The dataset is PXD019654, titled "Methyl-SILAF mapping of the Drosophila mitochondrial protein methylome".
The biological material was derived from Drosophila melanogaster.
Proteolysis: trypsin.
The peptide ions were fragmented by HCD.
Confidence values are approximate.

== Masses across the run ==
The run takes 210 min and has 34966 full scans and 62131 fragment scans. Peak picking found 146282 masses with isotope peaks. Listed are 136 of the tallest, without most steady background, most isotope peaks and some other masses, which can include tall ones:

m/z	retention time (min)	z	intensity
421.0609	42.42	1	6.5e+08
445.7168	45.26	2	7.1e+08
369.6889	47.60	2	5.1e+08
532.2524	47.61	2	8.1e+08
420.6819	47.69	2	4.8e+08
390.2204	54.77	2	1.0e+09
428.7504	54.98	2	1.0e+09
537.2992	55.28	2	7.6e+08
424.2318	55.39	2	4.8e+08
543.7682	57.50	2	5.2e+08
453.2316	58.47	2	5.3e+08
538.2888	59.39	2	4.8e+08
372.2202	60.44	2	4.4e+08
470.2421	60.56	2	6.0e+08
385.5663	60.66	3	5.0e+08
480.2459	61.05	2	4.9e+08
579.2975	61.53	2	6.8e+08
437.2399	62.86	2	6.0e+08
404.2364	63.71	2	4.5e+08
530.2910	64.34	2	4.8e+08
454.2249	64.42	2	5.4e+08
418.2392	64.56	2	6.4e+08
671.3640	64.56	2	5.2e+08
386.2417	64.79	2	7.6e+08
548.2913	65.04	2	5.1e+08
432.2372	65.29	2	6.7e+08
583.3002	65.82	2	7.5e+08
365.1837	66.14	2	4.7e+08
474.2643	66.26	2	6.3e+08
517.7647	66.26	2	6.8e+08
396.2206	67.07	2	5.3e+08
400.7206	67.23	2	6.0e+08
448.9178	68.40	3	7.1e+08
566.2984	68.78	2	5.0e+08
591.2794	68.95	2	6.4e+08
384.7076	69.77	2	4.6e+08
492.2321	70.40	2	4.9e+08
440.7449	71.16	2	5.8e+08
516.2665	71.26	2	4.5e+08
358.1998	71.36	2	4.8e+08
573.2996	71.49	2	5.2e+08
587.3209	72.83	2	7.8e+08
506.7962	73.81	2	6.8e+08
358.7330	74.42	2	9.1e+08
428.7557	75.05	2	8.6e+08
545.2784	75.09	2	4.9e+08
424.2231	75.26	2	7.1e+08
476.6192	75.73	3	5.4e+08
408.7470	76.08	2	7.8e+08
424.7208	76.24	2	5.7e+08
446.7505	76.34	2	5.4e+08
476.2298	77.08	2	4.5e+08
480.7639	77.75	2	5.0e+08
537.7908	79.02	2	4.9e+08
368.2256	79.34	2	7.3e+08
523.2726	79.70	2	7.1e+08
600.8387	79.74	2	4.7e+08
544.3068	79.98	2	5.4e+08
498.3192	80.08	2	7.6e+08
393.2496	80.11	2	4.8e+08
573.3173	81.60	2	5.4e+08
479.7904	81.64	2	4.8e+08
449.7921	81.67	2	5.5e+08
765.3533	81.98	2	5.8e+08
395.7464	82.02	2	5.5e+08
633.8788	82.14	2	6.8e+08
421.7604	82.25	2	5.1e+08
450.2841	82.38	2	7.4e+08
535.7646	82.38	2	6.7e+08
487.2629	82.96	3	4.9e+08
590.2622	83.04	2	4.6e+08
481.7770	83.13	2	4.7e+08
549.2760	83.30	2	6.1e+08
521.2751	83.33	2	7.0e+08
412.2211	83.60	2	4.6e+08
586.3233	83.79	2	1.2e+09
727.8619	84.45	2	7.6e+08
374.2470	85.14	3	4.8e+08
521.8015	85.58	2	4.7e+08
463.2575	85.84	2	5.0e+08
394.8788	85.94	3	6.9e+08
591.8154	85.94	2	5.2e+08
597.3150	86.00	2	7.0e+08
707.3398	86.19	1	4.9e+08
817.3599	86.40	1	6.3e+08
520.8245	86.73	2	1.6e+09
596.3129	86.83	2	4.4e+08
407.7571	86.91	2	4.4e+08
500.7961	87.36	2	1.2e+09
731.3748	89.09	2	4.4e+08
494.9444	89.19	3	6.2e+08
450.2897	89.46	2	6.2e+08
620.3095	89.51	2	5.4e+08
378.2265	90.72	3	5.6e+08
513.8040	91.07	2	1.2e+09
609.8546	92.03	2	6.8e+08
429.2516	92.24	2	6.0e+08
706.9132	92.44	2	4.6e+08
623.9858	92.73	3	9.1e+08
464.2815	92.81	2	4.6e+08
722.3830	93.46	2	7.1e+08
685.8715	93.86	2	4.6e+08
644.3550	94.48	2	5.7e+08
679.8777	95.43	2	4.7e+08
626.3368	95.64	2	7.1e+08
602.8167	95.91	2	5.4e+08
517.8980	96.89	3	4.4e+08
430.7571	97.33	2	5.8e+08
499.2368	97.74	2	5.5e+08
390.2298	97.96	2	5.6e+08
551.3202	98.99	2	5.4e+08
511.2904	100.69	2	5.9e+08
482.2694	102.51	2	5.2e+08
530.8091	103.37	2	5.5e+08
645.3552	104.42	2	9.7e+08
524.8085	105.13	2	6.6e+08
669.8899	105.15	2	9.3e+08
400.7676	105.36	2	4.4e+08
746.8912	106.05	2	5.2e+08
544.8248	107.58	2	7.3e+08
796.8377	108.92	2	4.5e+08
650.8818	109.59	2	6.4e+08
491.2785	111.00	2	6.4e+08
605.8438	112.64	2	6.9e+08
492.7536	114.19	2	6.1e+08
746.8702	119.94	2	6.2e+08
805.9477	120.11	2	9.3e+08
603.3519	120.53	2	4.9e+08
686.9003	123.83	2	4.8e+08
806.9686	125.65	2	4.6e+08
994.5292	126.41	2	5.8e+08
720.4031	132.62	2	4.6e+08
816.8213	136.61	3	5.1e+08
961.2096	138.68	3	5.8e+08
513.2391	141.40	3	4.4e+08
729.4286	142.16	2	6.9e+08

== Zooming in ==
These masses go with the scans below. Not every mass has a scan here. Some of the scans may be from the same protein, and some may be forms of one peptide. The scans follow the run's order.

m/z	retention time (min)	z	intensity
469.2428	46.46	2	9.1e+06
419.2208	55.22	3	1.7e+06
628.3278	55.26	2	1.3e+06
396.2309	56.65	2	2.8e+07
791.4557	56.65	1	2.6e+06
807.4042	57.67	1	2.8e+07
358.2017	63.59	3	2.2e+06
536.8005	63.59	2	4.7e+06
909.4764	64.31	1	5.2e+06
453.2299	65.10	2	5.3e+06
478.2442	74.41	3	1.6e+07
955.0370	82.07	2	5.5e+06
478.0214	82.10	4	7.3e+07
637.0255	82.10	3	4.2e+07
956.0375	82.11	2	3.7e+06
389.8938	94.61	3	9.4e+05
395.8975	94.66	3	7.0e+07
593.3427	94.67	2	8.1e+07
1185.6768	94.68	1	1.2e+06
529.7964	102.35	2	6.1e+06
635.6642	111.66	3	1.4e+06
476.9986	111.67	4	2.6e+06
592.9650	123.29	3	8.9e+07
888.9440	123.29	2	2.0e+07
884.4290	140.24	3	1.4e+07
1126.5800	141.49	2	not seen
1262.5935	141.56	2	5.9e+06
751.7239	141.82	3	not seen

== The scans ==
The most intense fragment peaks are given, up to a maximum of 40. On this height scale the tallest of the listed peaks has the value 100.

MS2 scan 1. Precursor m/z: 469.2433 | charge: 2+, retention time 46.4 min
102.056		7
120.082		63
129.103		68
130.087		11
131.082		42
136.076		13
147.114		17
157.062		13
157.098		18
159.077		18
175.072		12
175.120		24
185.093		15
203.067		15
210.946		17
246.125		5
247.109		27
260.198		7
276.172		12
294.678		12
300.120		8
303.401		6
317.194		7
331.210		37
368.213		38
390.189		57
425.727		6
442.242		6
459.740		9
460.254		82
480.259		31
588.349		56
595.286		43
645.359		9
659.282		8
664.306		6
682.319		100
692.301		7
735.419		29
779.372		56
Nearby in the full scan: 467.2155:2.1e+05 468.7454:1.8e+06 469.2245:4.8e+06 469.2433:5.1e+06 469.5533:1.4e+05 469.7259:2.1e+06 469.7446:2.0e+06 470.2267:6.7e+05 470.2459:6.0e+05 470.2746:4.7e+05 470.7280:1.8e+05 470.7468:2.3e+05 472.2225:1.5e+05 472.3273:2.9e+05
Peak identities: y1 at 175.120, y3 at 331.210, y4 at 460.254, y5 at 588.349, y5²⁺ at 294.678, y6 at 735.419, y6²⁺ at 368.213, y7²⁺ at 425.727, b2 at 203.067, y4-H2O at 442.242, a2 at 175.072, Imm-E at 102.056, Imm-F at 120.082
Potential peptides:
#1 SDFKEGVR [99%]
From: 3-hydroxyisobutyryl-CoA hydrolase, mitochondrial (Hibch, Q86BP1)
Apparently also in the isolation window: SAPSDYAAR [z=2] - b2 at 159.077, y3 at 317.194, y4 at 480.259, y5 at 595.286, y6 at 682.319, y7 at 779.372

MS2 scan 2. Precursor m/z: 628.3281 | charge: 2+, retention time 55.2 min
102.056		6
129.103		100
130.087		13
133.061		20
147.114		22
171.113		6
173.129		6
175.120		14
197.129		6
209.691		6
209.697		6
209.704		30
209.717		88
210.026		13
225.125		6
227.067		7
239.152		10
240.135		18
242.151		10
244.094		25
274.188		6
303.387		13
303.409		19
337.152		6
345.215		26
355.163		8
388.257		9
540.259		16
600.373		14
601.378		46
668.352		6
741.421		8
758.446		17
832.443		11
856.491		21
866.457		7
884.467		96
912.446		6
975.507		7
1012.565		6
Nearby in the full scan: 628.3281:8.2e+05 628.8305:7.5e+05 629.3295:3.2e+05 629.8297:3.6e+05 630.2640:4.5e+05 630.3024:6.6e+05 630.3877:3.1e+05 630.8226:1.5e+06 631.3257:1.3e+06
Peak identities: y1 at 147.114, y3 at 345.215, y7 at 884.467, y8 at 1012.565, b2 at 244.094, y1-H2O at 129.103, y1-NH3 at 130.087, y7-H2O at 866.457, b2-NH3 at 227.067, b3-NH3 at 355.163, internal PQWQ at 540.259
Potential peptides:
#1 DQKPQWQPTK [90%]
From: 3-hydroxyisobutyryl-CoA hydrolase, mitochondrial (Hibch, Q86BP1)

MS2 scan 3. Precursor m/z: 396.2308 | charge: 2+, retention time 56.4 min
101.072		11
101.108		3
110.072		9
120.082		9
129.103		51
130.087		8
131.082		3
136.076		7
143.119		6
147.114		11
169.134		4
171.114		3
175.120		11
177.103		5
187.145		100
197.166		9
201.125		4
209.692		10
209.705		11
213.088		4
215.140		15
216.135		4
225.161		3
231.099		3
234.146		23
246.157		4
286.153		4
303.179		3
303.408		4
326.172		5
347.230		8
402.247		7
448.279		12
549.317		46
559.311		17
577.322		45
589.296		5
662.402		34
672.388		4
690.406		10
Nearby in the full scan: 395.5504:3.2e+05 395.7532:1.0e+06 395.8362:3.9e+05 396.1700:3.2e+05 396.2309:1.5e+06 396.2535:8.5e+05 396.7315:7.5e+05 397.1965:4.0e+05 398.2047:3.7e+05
Peak identities: y1 at 147.114, y2 at 234.146, y3 at 347.230, y4 at 448.279, y5 at 577.322, y6 at 690.406, b2 at 215.140, y1-H2O at 129.103, y1-NH3 at 130.087, y2-H2O at 216.135, y5-H2O at 559.311, b3-H2O at 326.172, a2 at 187.145, internal LS at 201.125, internal ET-H2O at 213.088, internal ET at 231.099, Imm-K at 101.108
Potential peptides:
#1 TLETLSK [99%]
From: 3-hydroxyisobutyryl-CoA hydrolase, mitochondrial (Hibch, Q86BP1)

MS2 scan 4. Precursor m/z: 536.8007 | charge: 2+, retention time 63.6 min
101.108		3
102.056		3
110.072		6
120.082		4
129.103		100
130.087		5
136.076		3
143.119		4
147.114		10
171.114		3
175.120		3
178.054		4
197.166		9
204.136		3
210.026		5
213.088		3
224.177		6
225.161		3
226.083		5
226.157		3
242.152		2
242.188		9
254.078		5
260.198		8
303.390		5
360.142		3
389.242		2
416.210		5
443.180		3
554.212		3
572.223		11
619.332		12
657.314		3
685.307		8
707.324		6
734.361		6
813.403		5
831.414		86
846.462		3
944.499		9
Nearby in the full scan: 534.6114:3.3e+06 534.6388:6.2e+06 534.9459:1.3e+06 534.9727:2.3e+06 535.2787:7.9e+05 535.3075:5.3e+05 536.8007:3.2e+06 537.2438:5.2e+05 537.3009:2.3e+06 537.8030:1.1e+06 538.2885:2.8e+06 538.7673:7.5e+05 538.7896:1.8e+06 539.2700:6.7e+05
Peak identities: y1 at 147.114, y2 at 260.198, y3 at 389.242, y5 at 619.332, y6 at 734.361, y7 at 831.414, y7²⁺ at 416.210, y8 at 944.499, b2 at 242.188, b7 at 813.403, y1-H2O at 129.103, y1-NH3 at 130.087, b2-H2O at 224.177, b2-NH3 at 225.161, a1 at 101.108, internal PD at 213.088, internal TEE at 360.142, internal PDTE at 443.180, internal PDTEE at 572.223, internal PDTEEL at 685.307, Imm-E at 102.056
Potential peptides:
#1 KLPDTEELK [99%]
From: 3-hydroxyisobutyryl-CoA hydrolase, mitochondrial (Hibch, Q86BP1)

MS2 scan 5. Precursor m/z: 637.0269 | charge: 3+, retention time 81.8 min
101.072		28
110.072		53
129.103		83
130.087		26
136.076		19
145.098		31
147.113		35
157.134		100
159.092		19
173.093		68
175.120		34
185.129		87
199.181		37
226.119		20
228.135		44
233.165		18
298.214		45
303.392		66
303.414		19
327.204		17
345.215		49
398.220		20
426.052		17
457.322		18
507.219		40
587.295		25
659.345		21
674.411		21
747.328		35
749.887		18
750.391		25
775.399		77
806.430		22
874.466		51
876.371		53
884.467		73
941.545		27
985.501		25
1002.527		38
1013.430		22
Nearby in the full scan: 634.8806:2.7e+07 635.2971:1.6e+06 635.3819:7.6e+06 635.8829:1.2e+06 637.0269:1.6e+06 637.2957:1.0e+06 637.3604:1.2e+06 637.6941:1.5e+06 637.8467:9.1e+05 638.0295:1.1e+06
Relative to scan 2, the neutral mass is about 653.42 Da heavier. Shared peaks include that scan's y1, y3 and y7.
Peak identities: y1 at 147.113, y3 at 345.215, y7 at 884.467, y12²⁺ at 749.887, y13²⁺ at 806.430, b2 at 185.129, b3 at 298.214, y1-H2O at 129.103, y1-NH3 at 130.087, y3-H2O at 327.204, y4-H2O²⁺ at 228.135, a2 at 157.134, Imm-Q at 101.072, Imm-W at 159.092, y12²⁺ iso1 at 750.391
Potential peptides:
#1 ALLIDKDQKPQWQPTK [90%]
From: 3-hydroxyisobutyryl-CoA hydrolase, mitochondrial (Hibch, Q86BP1)
Apparently also in the isolation window: FLHEC[Carbamidomethyl]PWER [z=2] - y1 at 175.120, b3 at 398.220, y4 at 587.295, y5 at 747.328, y6 at 876.371, y7 at 1013.430

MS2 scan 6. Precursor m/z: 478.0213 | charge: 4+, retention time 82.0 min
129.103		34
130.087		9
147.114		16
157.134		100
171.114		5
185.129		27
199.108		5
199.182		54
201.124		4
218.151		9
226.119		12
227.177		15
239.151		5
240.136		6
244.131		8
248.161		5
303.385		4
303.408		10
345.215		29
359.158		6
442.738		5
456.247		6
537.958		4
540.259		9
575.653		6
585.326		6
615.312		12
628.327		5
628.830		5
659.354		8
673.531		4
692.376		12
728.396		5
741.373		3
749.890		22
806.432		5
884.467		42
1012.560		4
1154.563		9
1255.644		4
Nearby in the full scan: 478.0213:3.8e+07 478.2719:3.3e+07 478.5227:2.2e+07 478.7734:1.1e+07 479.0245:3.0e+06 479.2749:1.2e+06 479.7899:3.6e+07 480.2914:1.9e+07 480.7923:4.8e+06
Same neutral mass as scan 5, in a different charge state and at about the same time. Recurring here: that scan's b2, y1, y3, y7, y12²⁺ and y13²⁺.
Peak identities: y1 at 147.114, y2 at 248.161, y3 at 345.215, y5 at 659.354, y7 at 884.467, y7²⁺ at 442.738, y8 at 1012.560, y10 at 1255.644, y10²⁺ at 628.327, y11²⁺ at 692.376, y12²⁺ at 749.890, y13²⁺ at 806.432, y13³⁺ at 537.958, y14³⁺ at 575.653, b2 at 185.129, y1-H2O at 129.103, y1-NH3 at 130.087, y4-NH3 at 456.247, y12-NH3²⁺ at 741.373, a2 at 157.134, internal PT-CO at 171.114, internal PT at 199.108, internal LL-CO at 199.182, internal PQ at 226.119, internal LL at 227.177, internal DK at 244.131, internal DKD at 359.158, internal PQWQ at 540.259, y10²⁺ iso1 at 628.830
Potential peptides:
#1 ALLIDKDQKPQWQPTK [99%]
From: 3-hydroxyisobutyryl-CoA hydrolase, mitochondrial (Hibch, Q86BP1)

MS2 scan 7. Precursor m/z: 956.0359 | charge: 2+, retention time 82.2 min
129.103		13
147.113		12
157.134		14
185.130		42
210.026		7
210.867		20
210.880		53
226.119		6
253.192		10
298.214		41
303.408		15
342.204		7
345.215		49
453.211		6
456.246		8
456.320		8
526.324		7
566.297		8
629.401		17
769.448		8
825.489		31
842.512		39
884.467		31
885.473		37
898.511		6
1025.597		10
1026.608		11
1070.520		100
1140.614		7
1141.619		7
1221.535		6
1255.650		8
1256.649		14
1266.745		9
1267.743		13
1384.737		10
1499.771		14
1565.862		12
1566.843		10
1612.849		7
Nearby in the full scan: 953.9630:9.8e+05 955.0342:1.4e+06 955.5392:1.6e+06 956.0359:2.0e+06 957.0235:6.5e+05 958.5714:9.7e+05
Peak identities: y1 at 147.113, y3 at 345.215, y7 at 884.467, y9 at 1141.619, y10 at 1256.649, y11 at 1384.737, y12 at 1499.771, y13 at 1612.849, b2 at 185.130, b3 at 298.214, b5 at 526.324, b7 at 769.448, b9 at 1026.608, b13 at 1565.862, y1-H2O at 129.103, y4-NH3 at 456.246, a2 at 157.134, internal LID at 342.204, y7 iso1 at 885.473
Potential peptides:
#1 ALLIDKDQ[Deamidated]KPQWQPTK at M+1 [60%]
#2 ALLIDKDQKPQWQPTK at M+2 [15%]
#3 ALLIDKDQKPQ[Deamidated]WQPTK at M+1 [10%]
#4 ALLIDKDQKPQWQ[Deamidated]PTK at M+1 [10%]
A deamidated peptide is hard to tell from a heavier isotope of the unmodified one.
From: 3-hydroxyisobutyryl-CoA hydrolase, mitochondrial (Hibch, Q86BP1)

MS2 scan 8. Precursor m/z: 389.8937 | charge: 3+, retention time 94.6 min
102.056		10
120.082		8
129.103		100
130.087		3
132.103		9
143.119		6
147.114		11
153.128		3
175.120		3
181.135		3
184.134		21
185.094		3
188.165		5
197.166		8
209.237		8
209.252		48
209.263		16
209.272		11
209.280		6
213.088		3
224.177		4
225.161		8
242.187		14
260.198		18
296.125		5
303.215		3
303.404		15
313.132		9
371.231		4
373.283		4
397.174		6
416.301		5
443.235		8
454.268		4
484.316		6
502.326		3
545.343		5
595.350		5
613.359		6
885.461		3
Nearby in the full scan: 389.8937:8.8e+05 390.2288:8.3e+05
Peak identities: y1 at 132.103, y2 at 260.198, y3 at 373.283, y4 at 502.326, y5 at 613.359, b2 at 242.187, b4 at 454.268, y4-H2O at 484.316, y5-H2O at 595.350, b2-H2O at 224.177, b2-NH3 at 225.161, Imm-E at 102.056
Potential peptides:
#1 KLPDTE[Dehydrated]ELKL [70%]
#2 KLPDTEE[Dehydrated]LKL [10%]
#3 KLPDT[Dehydrated]EELKL [5%]
These differ only in where the modification sits.
From: 3-hydroxyisobutyryl-CoA hydrolase, mitochondrial (Hibch, Q86BP1)

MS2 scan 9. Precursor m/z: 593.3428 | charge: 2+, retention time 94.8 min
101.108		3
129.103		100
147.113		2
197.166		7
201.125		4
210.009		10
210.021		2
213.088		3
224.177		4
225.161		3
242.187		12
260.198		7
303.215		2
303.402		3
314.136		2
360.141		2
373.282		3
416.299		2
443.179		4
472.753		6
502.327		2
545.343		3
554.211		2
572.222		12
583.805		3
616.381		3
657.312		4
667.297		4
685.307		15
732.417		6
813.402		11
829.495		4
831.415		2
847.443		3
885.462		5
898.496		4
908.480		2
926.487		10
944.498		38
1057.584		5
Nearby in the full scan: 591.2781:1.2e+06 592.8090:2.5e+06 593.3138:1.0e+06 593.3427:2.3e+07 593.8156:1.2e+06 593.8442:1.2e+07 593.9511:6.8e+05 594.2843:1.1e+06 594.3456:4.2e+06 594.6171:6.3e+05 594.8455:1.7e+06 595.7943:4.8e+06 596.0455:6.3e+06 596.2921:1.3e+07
Against scan 4, the neutral mass is about 113.08 Da heavier. Shared peaks include scan 4's b2 and b7. Shifted by that mass: scan 4's y1 to 260.198 (y2 here), y2 to 373.282 (y3 here), y3 to 502.327 (y4 here), y5 to 732.417 (y6 here), y6 to 847.443 (y7 here).
Peak identities: y2 at 260.198, y3 at 373.282, y4 at 502.327, y6 at 732.417, y7 at 847.443, y8 at 944.498, y8²⁺ at 472.753, y9 at 1057.584, b2 at 242.187, b7 at 813.402, b8 at 926.487, b2-H2O at 224.177, b2-NH3 at 225.161, b8-H2O at 908.480, a1 at 101.108, a8 at 898.496, internal PDT at 314.136, internal TEE at 360.141, internal PDTE at 443.179, internal PDTEE at 572.222, internal PDTEEL at 685.307
Potential peptides:
#1 KLPDTEELKL [99%]
From: 3-hydroxyisobutyryl-CoA hydrolase, mitochondrial (Hibch, Q86BP1)

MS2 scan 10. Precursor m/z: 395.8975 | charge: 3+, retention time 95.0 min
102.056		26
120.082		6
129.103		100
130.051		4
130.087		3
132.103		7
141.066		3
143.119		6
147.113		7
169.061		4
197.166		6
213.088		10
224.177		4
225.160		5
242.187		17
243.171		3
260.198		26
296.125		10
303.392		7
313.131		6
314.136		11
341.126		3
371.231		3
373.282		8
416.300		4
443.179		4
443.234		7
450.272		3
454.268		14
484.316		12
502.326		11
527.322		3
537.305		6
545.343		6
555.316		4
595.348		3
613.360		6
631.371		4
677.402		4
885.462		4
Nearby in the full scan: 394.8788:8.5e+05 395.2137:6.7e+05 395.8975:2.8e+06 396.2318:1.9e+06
The same neutral mass as scan 9, at another charge and at about the same time. The peaks in common include scan 9's b2, y2, y3 and y4.
Peak identities: y1 at 132.103, y2 at 260.198, y3 at 373.282, y4 at 502.326, y5 at 631.371, b2 at 242.187, b4 at 454.268, b5 at 555.316, y2-NH3 at 243.171, y4-H2O at 484.316, y5-H2O at 613.360, b2-H2O at 224.177, b2-NH3 at 225.160, b5-H2O at 537.305, a5 at 527.322, internal PDT-H2O at 296.125, internal PDT at 314.136, internal ELK at 371.231, internal PDTE at 443.179, Imm-E at 102.056
Potential peptides:
#1 KLPDTEELKL [99%]
From: 3-hydroxyisobutyryl-CoA hydrolase, mitochondrial (Hibch, Q86BP1)

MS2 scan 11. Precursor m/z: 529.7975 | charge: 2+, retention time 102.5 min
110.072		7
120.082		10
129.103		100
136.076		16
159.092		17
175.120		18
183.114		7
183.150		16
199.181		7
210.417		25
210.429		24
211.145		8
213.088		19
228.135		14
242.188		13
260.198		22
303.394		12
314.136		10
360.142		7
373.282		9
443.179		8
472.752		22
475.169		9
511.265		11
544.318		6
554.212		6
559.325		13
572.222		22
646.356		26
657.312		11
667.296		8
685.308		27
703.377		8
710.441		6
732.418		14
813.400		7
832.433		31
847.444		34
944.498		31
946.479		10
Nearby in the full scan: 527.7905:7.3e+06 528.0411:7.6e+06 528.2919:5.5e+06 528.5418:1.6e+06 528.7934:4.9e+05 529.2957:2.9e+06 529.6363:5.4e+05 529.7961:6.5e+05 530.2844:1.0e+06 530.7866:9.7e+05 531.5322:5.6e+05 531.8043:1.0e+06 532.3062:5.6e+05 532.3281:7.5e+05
Peak identities: y2 at 260.198, y3 at 373.282, y6 at 732.418, y7 at 847.444, y8 at 944.498, y8²⁺ at 472.752, b2 at 211.145, b6 at 685.308, y2-H2O at 242.188, b6-H2O at 667.296, a2 at 183.150, a6 at 657.312, internal PDT at 314.136, internal TEE at 360.142, internal PDTE at 443.179, internal DTEE at 475.169, internal PDTEE at 572.222
Potential peptides:
#1 LPDTEELKL at M+1 [99%]
From: 3-hydroxyisobutyryl-CoA hydrolase, mitochondrial (Hibch, Q86BP1)

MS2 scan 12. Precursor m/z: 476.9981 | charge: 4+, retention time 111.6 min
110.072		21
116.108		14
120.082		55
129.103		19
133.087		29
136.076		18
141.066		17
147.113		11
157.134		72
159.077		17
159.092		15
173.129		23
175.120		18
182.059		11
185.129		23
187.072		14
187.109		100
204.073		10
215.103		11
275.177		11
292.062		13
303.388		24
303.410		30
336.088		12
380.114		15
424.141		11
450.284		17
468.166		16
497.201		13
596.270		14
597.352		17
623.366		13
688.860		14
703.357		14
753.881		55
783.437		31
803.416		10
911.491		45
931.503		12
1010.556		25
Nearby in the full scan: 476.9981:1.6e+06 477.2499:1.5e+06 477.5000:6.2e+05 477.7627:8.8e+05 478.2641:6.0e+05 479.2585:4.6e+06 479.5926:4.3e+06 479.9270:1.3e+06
Peak identities: y1 at 147.113, y3 at 450.284, y4 at 597.352, y5 at 783.437, y6 at 911.491, y7 at 1010.556, y10²⁺ at 703.357, y11²⁺ at 753.881, y12²⁺ at 803.416, b2 at 185.129, y1-H2O at 129.103, a2 at 157.134, internal AD-CO at 159.077, internal AD at 187.072, internal DV-CO at 187.109, internal DV at 215.103, internal TEEH at 497.201, Imm-H at 110.072, Imm-F at 120.082, Imm-W at 159.092
Potential peptides:
#1 LADVTEEHVQWFFRK [99%]
From: 3-hydroxyisobutyryl-CoA hydrolase, mitochondrial (Hibch, Q86BP1)

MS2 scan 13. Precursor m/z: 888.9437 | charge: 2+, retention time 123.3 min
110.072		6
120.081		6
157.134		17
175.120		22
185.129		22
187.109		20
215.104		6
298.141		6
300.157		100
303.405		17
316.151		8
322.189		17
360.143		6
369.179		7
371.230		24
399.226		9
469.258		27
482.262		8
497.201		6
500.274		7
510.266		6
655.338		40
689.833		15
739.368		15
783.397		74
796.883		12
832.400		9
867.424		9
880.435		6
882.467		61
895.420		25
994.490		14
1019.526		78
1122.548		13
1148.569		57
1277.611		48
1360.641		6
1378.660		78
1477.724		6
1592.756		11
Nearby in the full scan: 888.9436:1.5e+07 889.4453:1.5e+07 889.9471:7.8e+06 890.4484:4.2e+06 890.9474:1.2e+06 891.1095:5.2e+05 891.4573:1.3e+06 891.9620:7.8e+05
Compared with scan 12, this peptide measures about 128.09 Da lighter. Shared peaks include scan 12's b2. Moved by the same mass: that scan's y3 to 322.189 (y2 here), y4 to 469.258 (y3 here), y5 to 655.338 (y4 here), y6 to 783.397 (y5 here), y7 to 882.467 (y6 here).
Peak identities: y1 at 175.120, y2 at 322.189, y3 at 469.258, y4 at 655.338, y5 at 783.397, y6 at 882.467, y7 at 1019.526, y7²⁺ at 510.266, y8 at 1148.569, y9 at 1277.611, y10 at 1378.660, y10²⁺ at 689.833, y11 at 1477.724, y11²⁺ at 739.368, y12 at 1592.756, y12²⁺ at 796.883, y13²⁺ at 832.400, b2 at 185.129, b3 at 300.157, b4 at 399.226, b5 at 500.274, b8 at 895.420, b9 at 994.490, b10 at 1122.548, y10-H2O at 1360.641, b5-H2O at 482.262, a2 at 157.134, a4 at 371.230, a8 at 867.424, precursor-NH3²⁺ at 880.435, internal DV-CO at 187.109, internal DV at 215.104, internal DVT-H2O at 298.141, internal DVT at 316.151, internal TEE at 360.143, internal TEEH at 497.201, Imm-H at 110.072, Imm-F at 120.081
Potential peptides:
#1 LADVTEEHVQWFFR [99%]
From: 3-hydroxyisobutyryl-CoA hydrolase, mitochondrial (Hibch, Q86BP1)

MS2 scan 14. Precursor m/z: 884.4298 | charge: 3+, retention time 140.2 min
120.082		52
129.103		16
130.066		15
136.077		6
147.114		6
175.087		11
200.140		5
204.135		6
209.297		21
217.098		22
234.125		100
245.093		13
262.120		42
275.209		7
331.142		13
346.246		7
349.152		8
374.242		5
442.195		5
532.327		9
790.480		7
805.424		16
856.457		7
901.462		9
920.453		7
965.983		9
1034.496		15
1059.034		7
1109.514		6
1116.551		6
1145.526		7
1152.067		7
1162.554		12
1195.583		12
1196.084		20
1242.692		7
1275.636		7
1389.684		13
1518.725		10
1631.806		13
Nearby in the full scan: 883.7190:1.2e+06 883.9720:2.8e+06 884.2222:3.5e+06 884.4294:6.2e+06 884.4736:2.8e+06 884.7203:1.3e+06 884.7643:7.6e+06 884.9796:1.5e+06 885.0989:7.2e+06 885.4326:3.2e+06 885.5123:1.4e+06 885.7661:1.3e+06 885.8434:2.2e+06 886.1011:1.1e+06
Peak identities: y1 at 147.114, y2 at 275.209, y3 at 346.246, y4 at 532.327, y7 at 805.424, y8 at 920.453, y9 at 1034.496, y10 at 1162.554, y11 at 1275.636, y12 at 1389.684, y13 at 1518.725, y14 at 1631.806, y16²⁺ at 901.462, y17²⁺ at 965.983, y19²⁺ at 1059.034, y20²⁺ at 1116.551, y21²⁺ at 1152.067, y22²⁺ at 1195.583, b2 at 262.120, b3 at 349.152, y1-H2O at 129.103, y10-NH3 at 1145.526, b2-NH3 at 245.093, b3-H2O at 331.142, a2 at 234.125, internal AK at 200.140, Imm-F at 120.082, y22²⁺ iso1 at 1196.084
Potential peptides:
#1 NFSADSVEGILENLQNDGSEWAKK [99%]
From: 3-hydroxyisobutyryl-CoA hydrolase, mitochondrial (Hibch, Q86BP1)

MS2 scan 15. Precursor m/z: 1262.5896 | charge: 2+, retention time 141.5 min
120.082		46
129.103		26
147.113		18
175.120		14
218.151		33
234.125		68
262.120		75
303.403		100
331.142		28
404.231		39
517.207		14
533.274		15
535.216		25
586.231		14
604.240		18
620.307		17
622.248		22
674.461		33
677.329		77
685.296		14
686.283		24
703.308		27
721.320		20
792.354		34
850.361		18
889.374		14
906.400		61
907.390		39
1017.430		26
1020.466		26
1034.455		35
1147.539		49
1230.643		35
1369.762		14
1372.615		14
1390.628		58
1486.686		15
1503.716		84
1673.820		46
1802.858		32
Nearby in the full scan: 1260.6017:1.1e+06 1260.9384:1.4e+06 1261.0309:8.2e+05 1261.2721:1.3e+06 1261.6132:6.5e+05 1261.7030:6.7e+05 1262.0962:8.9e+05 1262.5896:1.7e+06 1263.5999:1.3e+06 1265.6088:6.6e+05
Peak identities: y1 at 147.113, y2 at 218.151, y3 at 404.231, y4 at 533.274, y5 at 620.307, y6 at 677.329, y7 at 792.354, y8 at 906.400, y9 at 1034.455, y10 at 1147.539, y12 at 1390.628, y13 at 1503.716, y15 at 1673.820, y16 at 1802.858, b2 at 262.120, b5 at 535.216, b6 at 622.248, b7 at 721.320, b8 at 850.361, b9 at 907.390, b10 at 1020.466, y1-H2O at 129.103, y9-NH3 at 1017.430, y12-H2O at 1372.615, y13-NH3 at 1486.686, b3-H2O at 331.142, b5-H2O at 517.207, b6-H2O at 604.240, b7-H2O at 703.308, b9-H2O at 889.374, a2 at 234.125, Imm-F at 120.082
Potential peptides:
#1 NFSADSVEGILENLQNDGSEWAK at M+1 [99%]
From: 3-hydroxyisobutyryl-CoA hydrolase, mitochondrial (Hibch, Q86BP1)

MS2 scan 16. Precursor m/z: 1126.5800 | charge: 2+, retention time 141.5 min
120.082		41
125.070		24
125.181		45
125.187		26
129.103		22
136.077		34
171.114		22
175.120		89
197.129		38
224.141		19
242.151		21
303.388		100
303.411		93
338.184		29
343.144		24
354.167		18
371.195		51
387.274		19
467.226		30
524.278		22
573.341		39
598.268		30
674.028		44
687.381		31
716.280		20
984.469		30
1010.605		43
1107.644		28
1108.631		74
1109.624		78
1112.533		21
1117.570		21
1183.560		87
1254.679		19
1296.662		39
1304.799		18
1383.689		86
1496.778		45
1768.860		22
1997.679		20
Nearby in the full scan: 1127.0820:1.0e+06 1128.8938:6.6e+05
Peak identities: y1 at 175.120, y2 at 338.184, y3 at 467.226, y4 at 598.268, y7 at 984.469, y8 at 1112.533, y9 at 1183.560, y10 at 1296.662, y11 at 1383.689, y12 at 1496.778, y15 at 1768.860, b2 at 242.151, b3 at 371.195, b2-H2O at 224.141, b3-NH3 at 354.167, b5-NH3 at 524.278, precursor-H2O²⁺ at 1117.570, internal LG at 171.114, Imm-Y at 136.077
Potential peptides:
#1 QLELGSQLSLAQC[Carbamidomethyl]LIMEYR [99%]
From: 3-hydroxyisobutyryl-CoA hydrolase, mitochondrial (Hibch, Q86BP1)

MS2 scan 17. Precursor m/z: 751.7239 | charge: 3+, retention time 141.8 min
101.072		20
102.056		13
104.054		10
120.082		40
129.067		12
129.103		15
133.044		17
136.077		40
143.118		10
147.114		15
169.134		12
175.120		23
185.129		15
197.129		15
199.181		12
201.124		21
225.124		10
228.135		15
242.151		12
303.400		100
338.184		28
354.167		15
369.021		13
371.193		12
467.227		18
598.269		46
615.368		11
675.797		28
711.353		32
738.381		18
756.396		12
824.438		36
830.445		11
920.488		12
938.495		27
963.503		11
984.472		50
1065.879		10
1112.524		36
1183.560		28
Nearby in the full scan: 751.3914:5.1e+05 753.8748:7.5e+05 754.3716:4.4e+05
Peak identities: y1 at 175.120, y2 at 338.184, y3 at 467.227, y4 at 598.269, y5 at 711.353, y6 at 824.438, y7 at 984.472, y8 at 1112.524, y9 at 1183.560, b2 at 242.151, b3 at 371.193, b7 at 756.396, b2-NH3 at 225.124, b3-NH3 at 354.167, b7-H2O at 738.381, b9-H2O at 938.495, a1 at 101.072, internal LA at 185.129, internal LS at 201.124, Imm-E at 102.056, Imm-M at 104.054, Imm-C(cam) at 133.044, Imm-Y at 136.077
Potential peptides:
#1 QLELGSQLSLAQC[Carbamidomethyl]LIMEYR at M+1 [99%]
From: 3-hydroxyisobutyryl-CoA hydrolase, mitochondrial (Hibch, Q86BP1)

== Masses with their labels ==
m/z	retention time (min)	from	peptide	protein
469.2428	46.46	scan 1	SDFKEGVR	Hibch
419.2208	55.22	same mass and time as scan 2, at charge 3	DQKPQWQPTK	Hibch
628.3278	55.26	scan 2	DQKPQWQPTK	Hibch
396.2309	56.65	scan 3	TLETLSK	Hibch
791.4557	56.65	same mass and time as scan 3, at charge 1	TLETLSK	Hibch
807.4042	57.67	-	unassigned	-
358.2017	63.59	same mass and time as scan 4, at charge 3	KLPDTEELK	Hibch
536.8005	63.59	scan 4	KLPDTEELK	Hibch
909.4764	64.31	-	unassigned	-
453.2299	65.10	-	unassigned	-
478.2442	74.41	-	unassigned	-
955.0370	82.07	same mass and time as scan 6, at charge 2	ALLIDKDQKPQWQPTK	Hibch
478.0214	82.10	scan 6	ALLIDKDQKPQWQPTK	Hibch
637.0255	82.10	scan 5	ALLIDKDQKPQWQPTK	Hibch
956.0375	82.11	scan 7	ALLIDKDQ[Deamidated]KPQWQPTK at M+1 (uncertain)	Hibch
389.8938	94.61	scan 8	KLPDTE[Dehydrated]ELKL (site uncertain)	Hibch
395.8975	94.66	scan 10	KLPDTEELKL	Hibch
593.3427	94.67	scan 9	KLPDTEELKL	Hibch
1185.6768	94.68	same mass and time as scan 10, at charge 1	KLPDTEELKL	Hibch
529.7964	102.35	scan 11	LPDTEELKL at M+1	Hibch
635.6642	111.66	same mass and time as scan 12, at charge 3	LADVTEEHVQWFFRK	Hibch
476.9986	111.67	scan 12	LADVTEEHVQWFFRK	Hibch
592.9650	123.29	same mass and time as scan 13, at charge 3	LADVTEEHVQWFFR	Hibch
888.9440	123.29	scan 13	LADVTEEHVQWFFR	Hibch
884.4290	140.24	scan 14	NFSADSVEGILENLQNDGSEWAKK	Hibch
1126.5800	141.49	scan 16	QLELGSQLSLAQC[Carbamidomethyl]LIMEYR	Hibch
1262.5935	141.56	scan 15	NFSADSVEGILENLQNDGSEWAK at M+1	Hibch
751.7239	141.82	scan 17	QLELGSQLSLAQC[Carbamidomethyl]LIMEYR at M+1	Hibch

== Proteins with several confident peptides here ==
- Scans 1, 2, 3, 4, 5, 6, 7, 8, 9, 10, 11, 12, 13, 14, 15, 16 and 17: 12 peptides of 3-hydroxyisobutyryl-CoA hydrolase, mitochondrial (Hibch, Q86BP1). These scans cover residues 270-300, 312-330 and 339-386 of its 386 residues.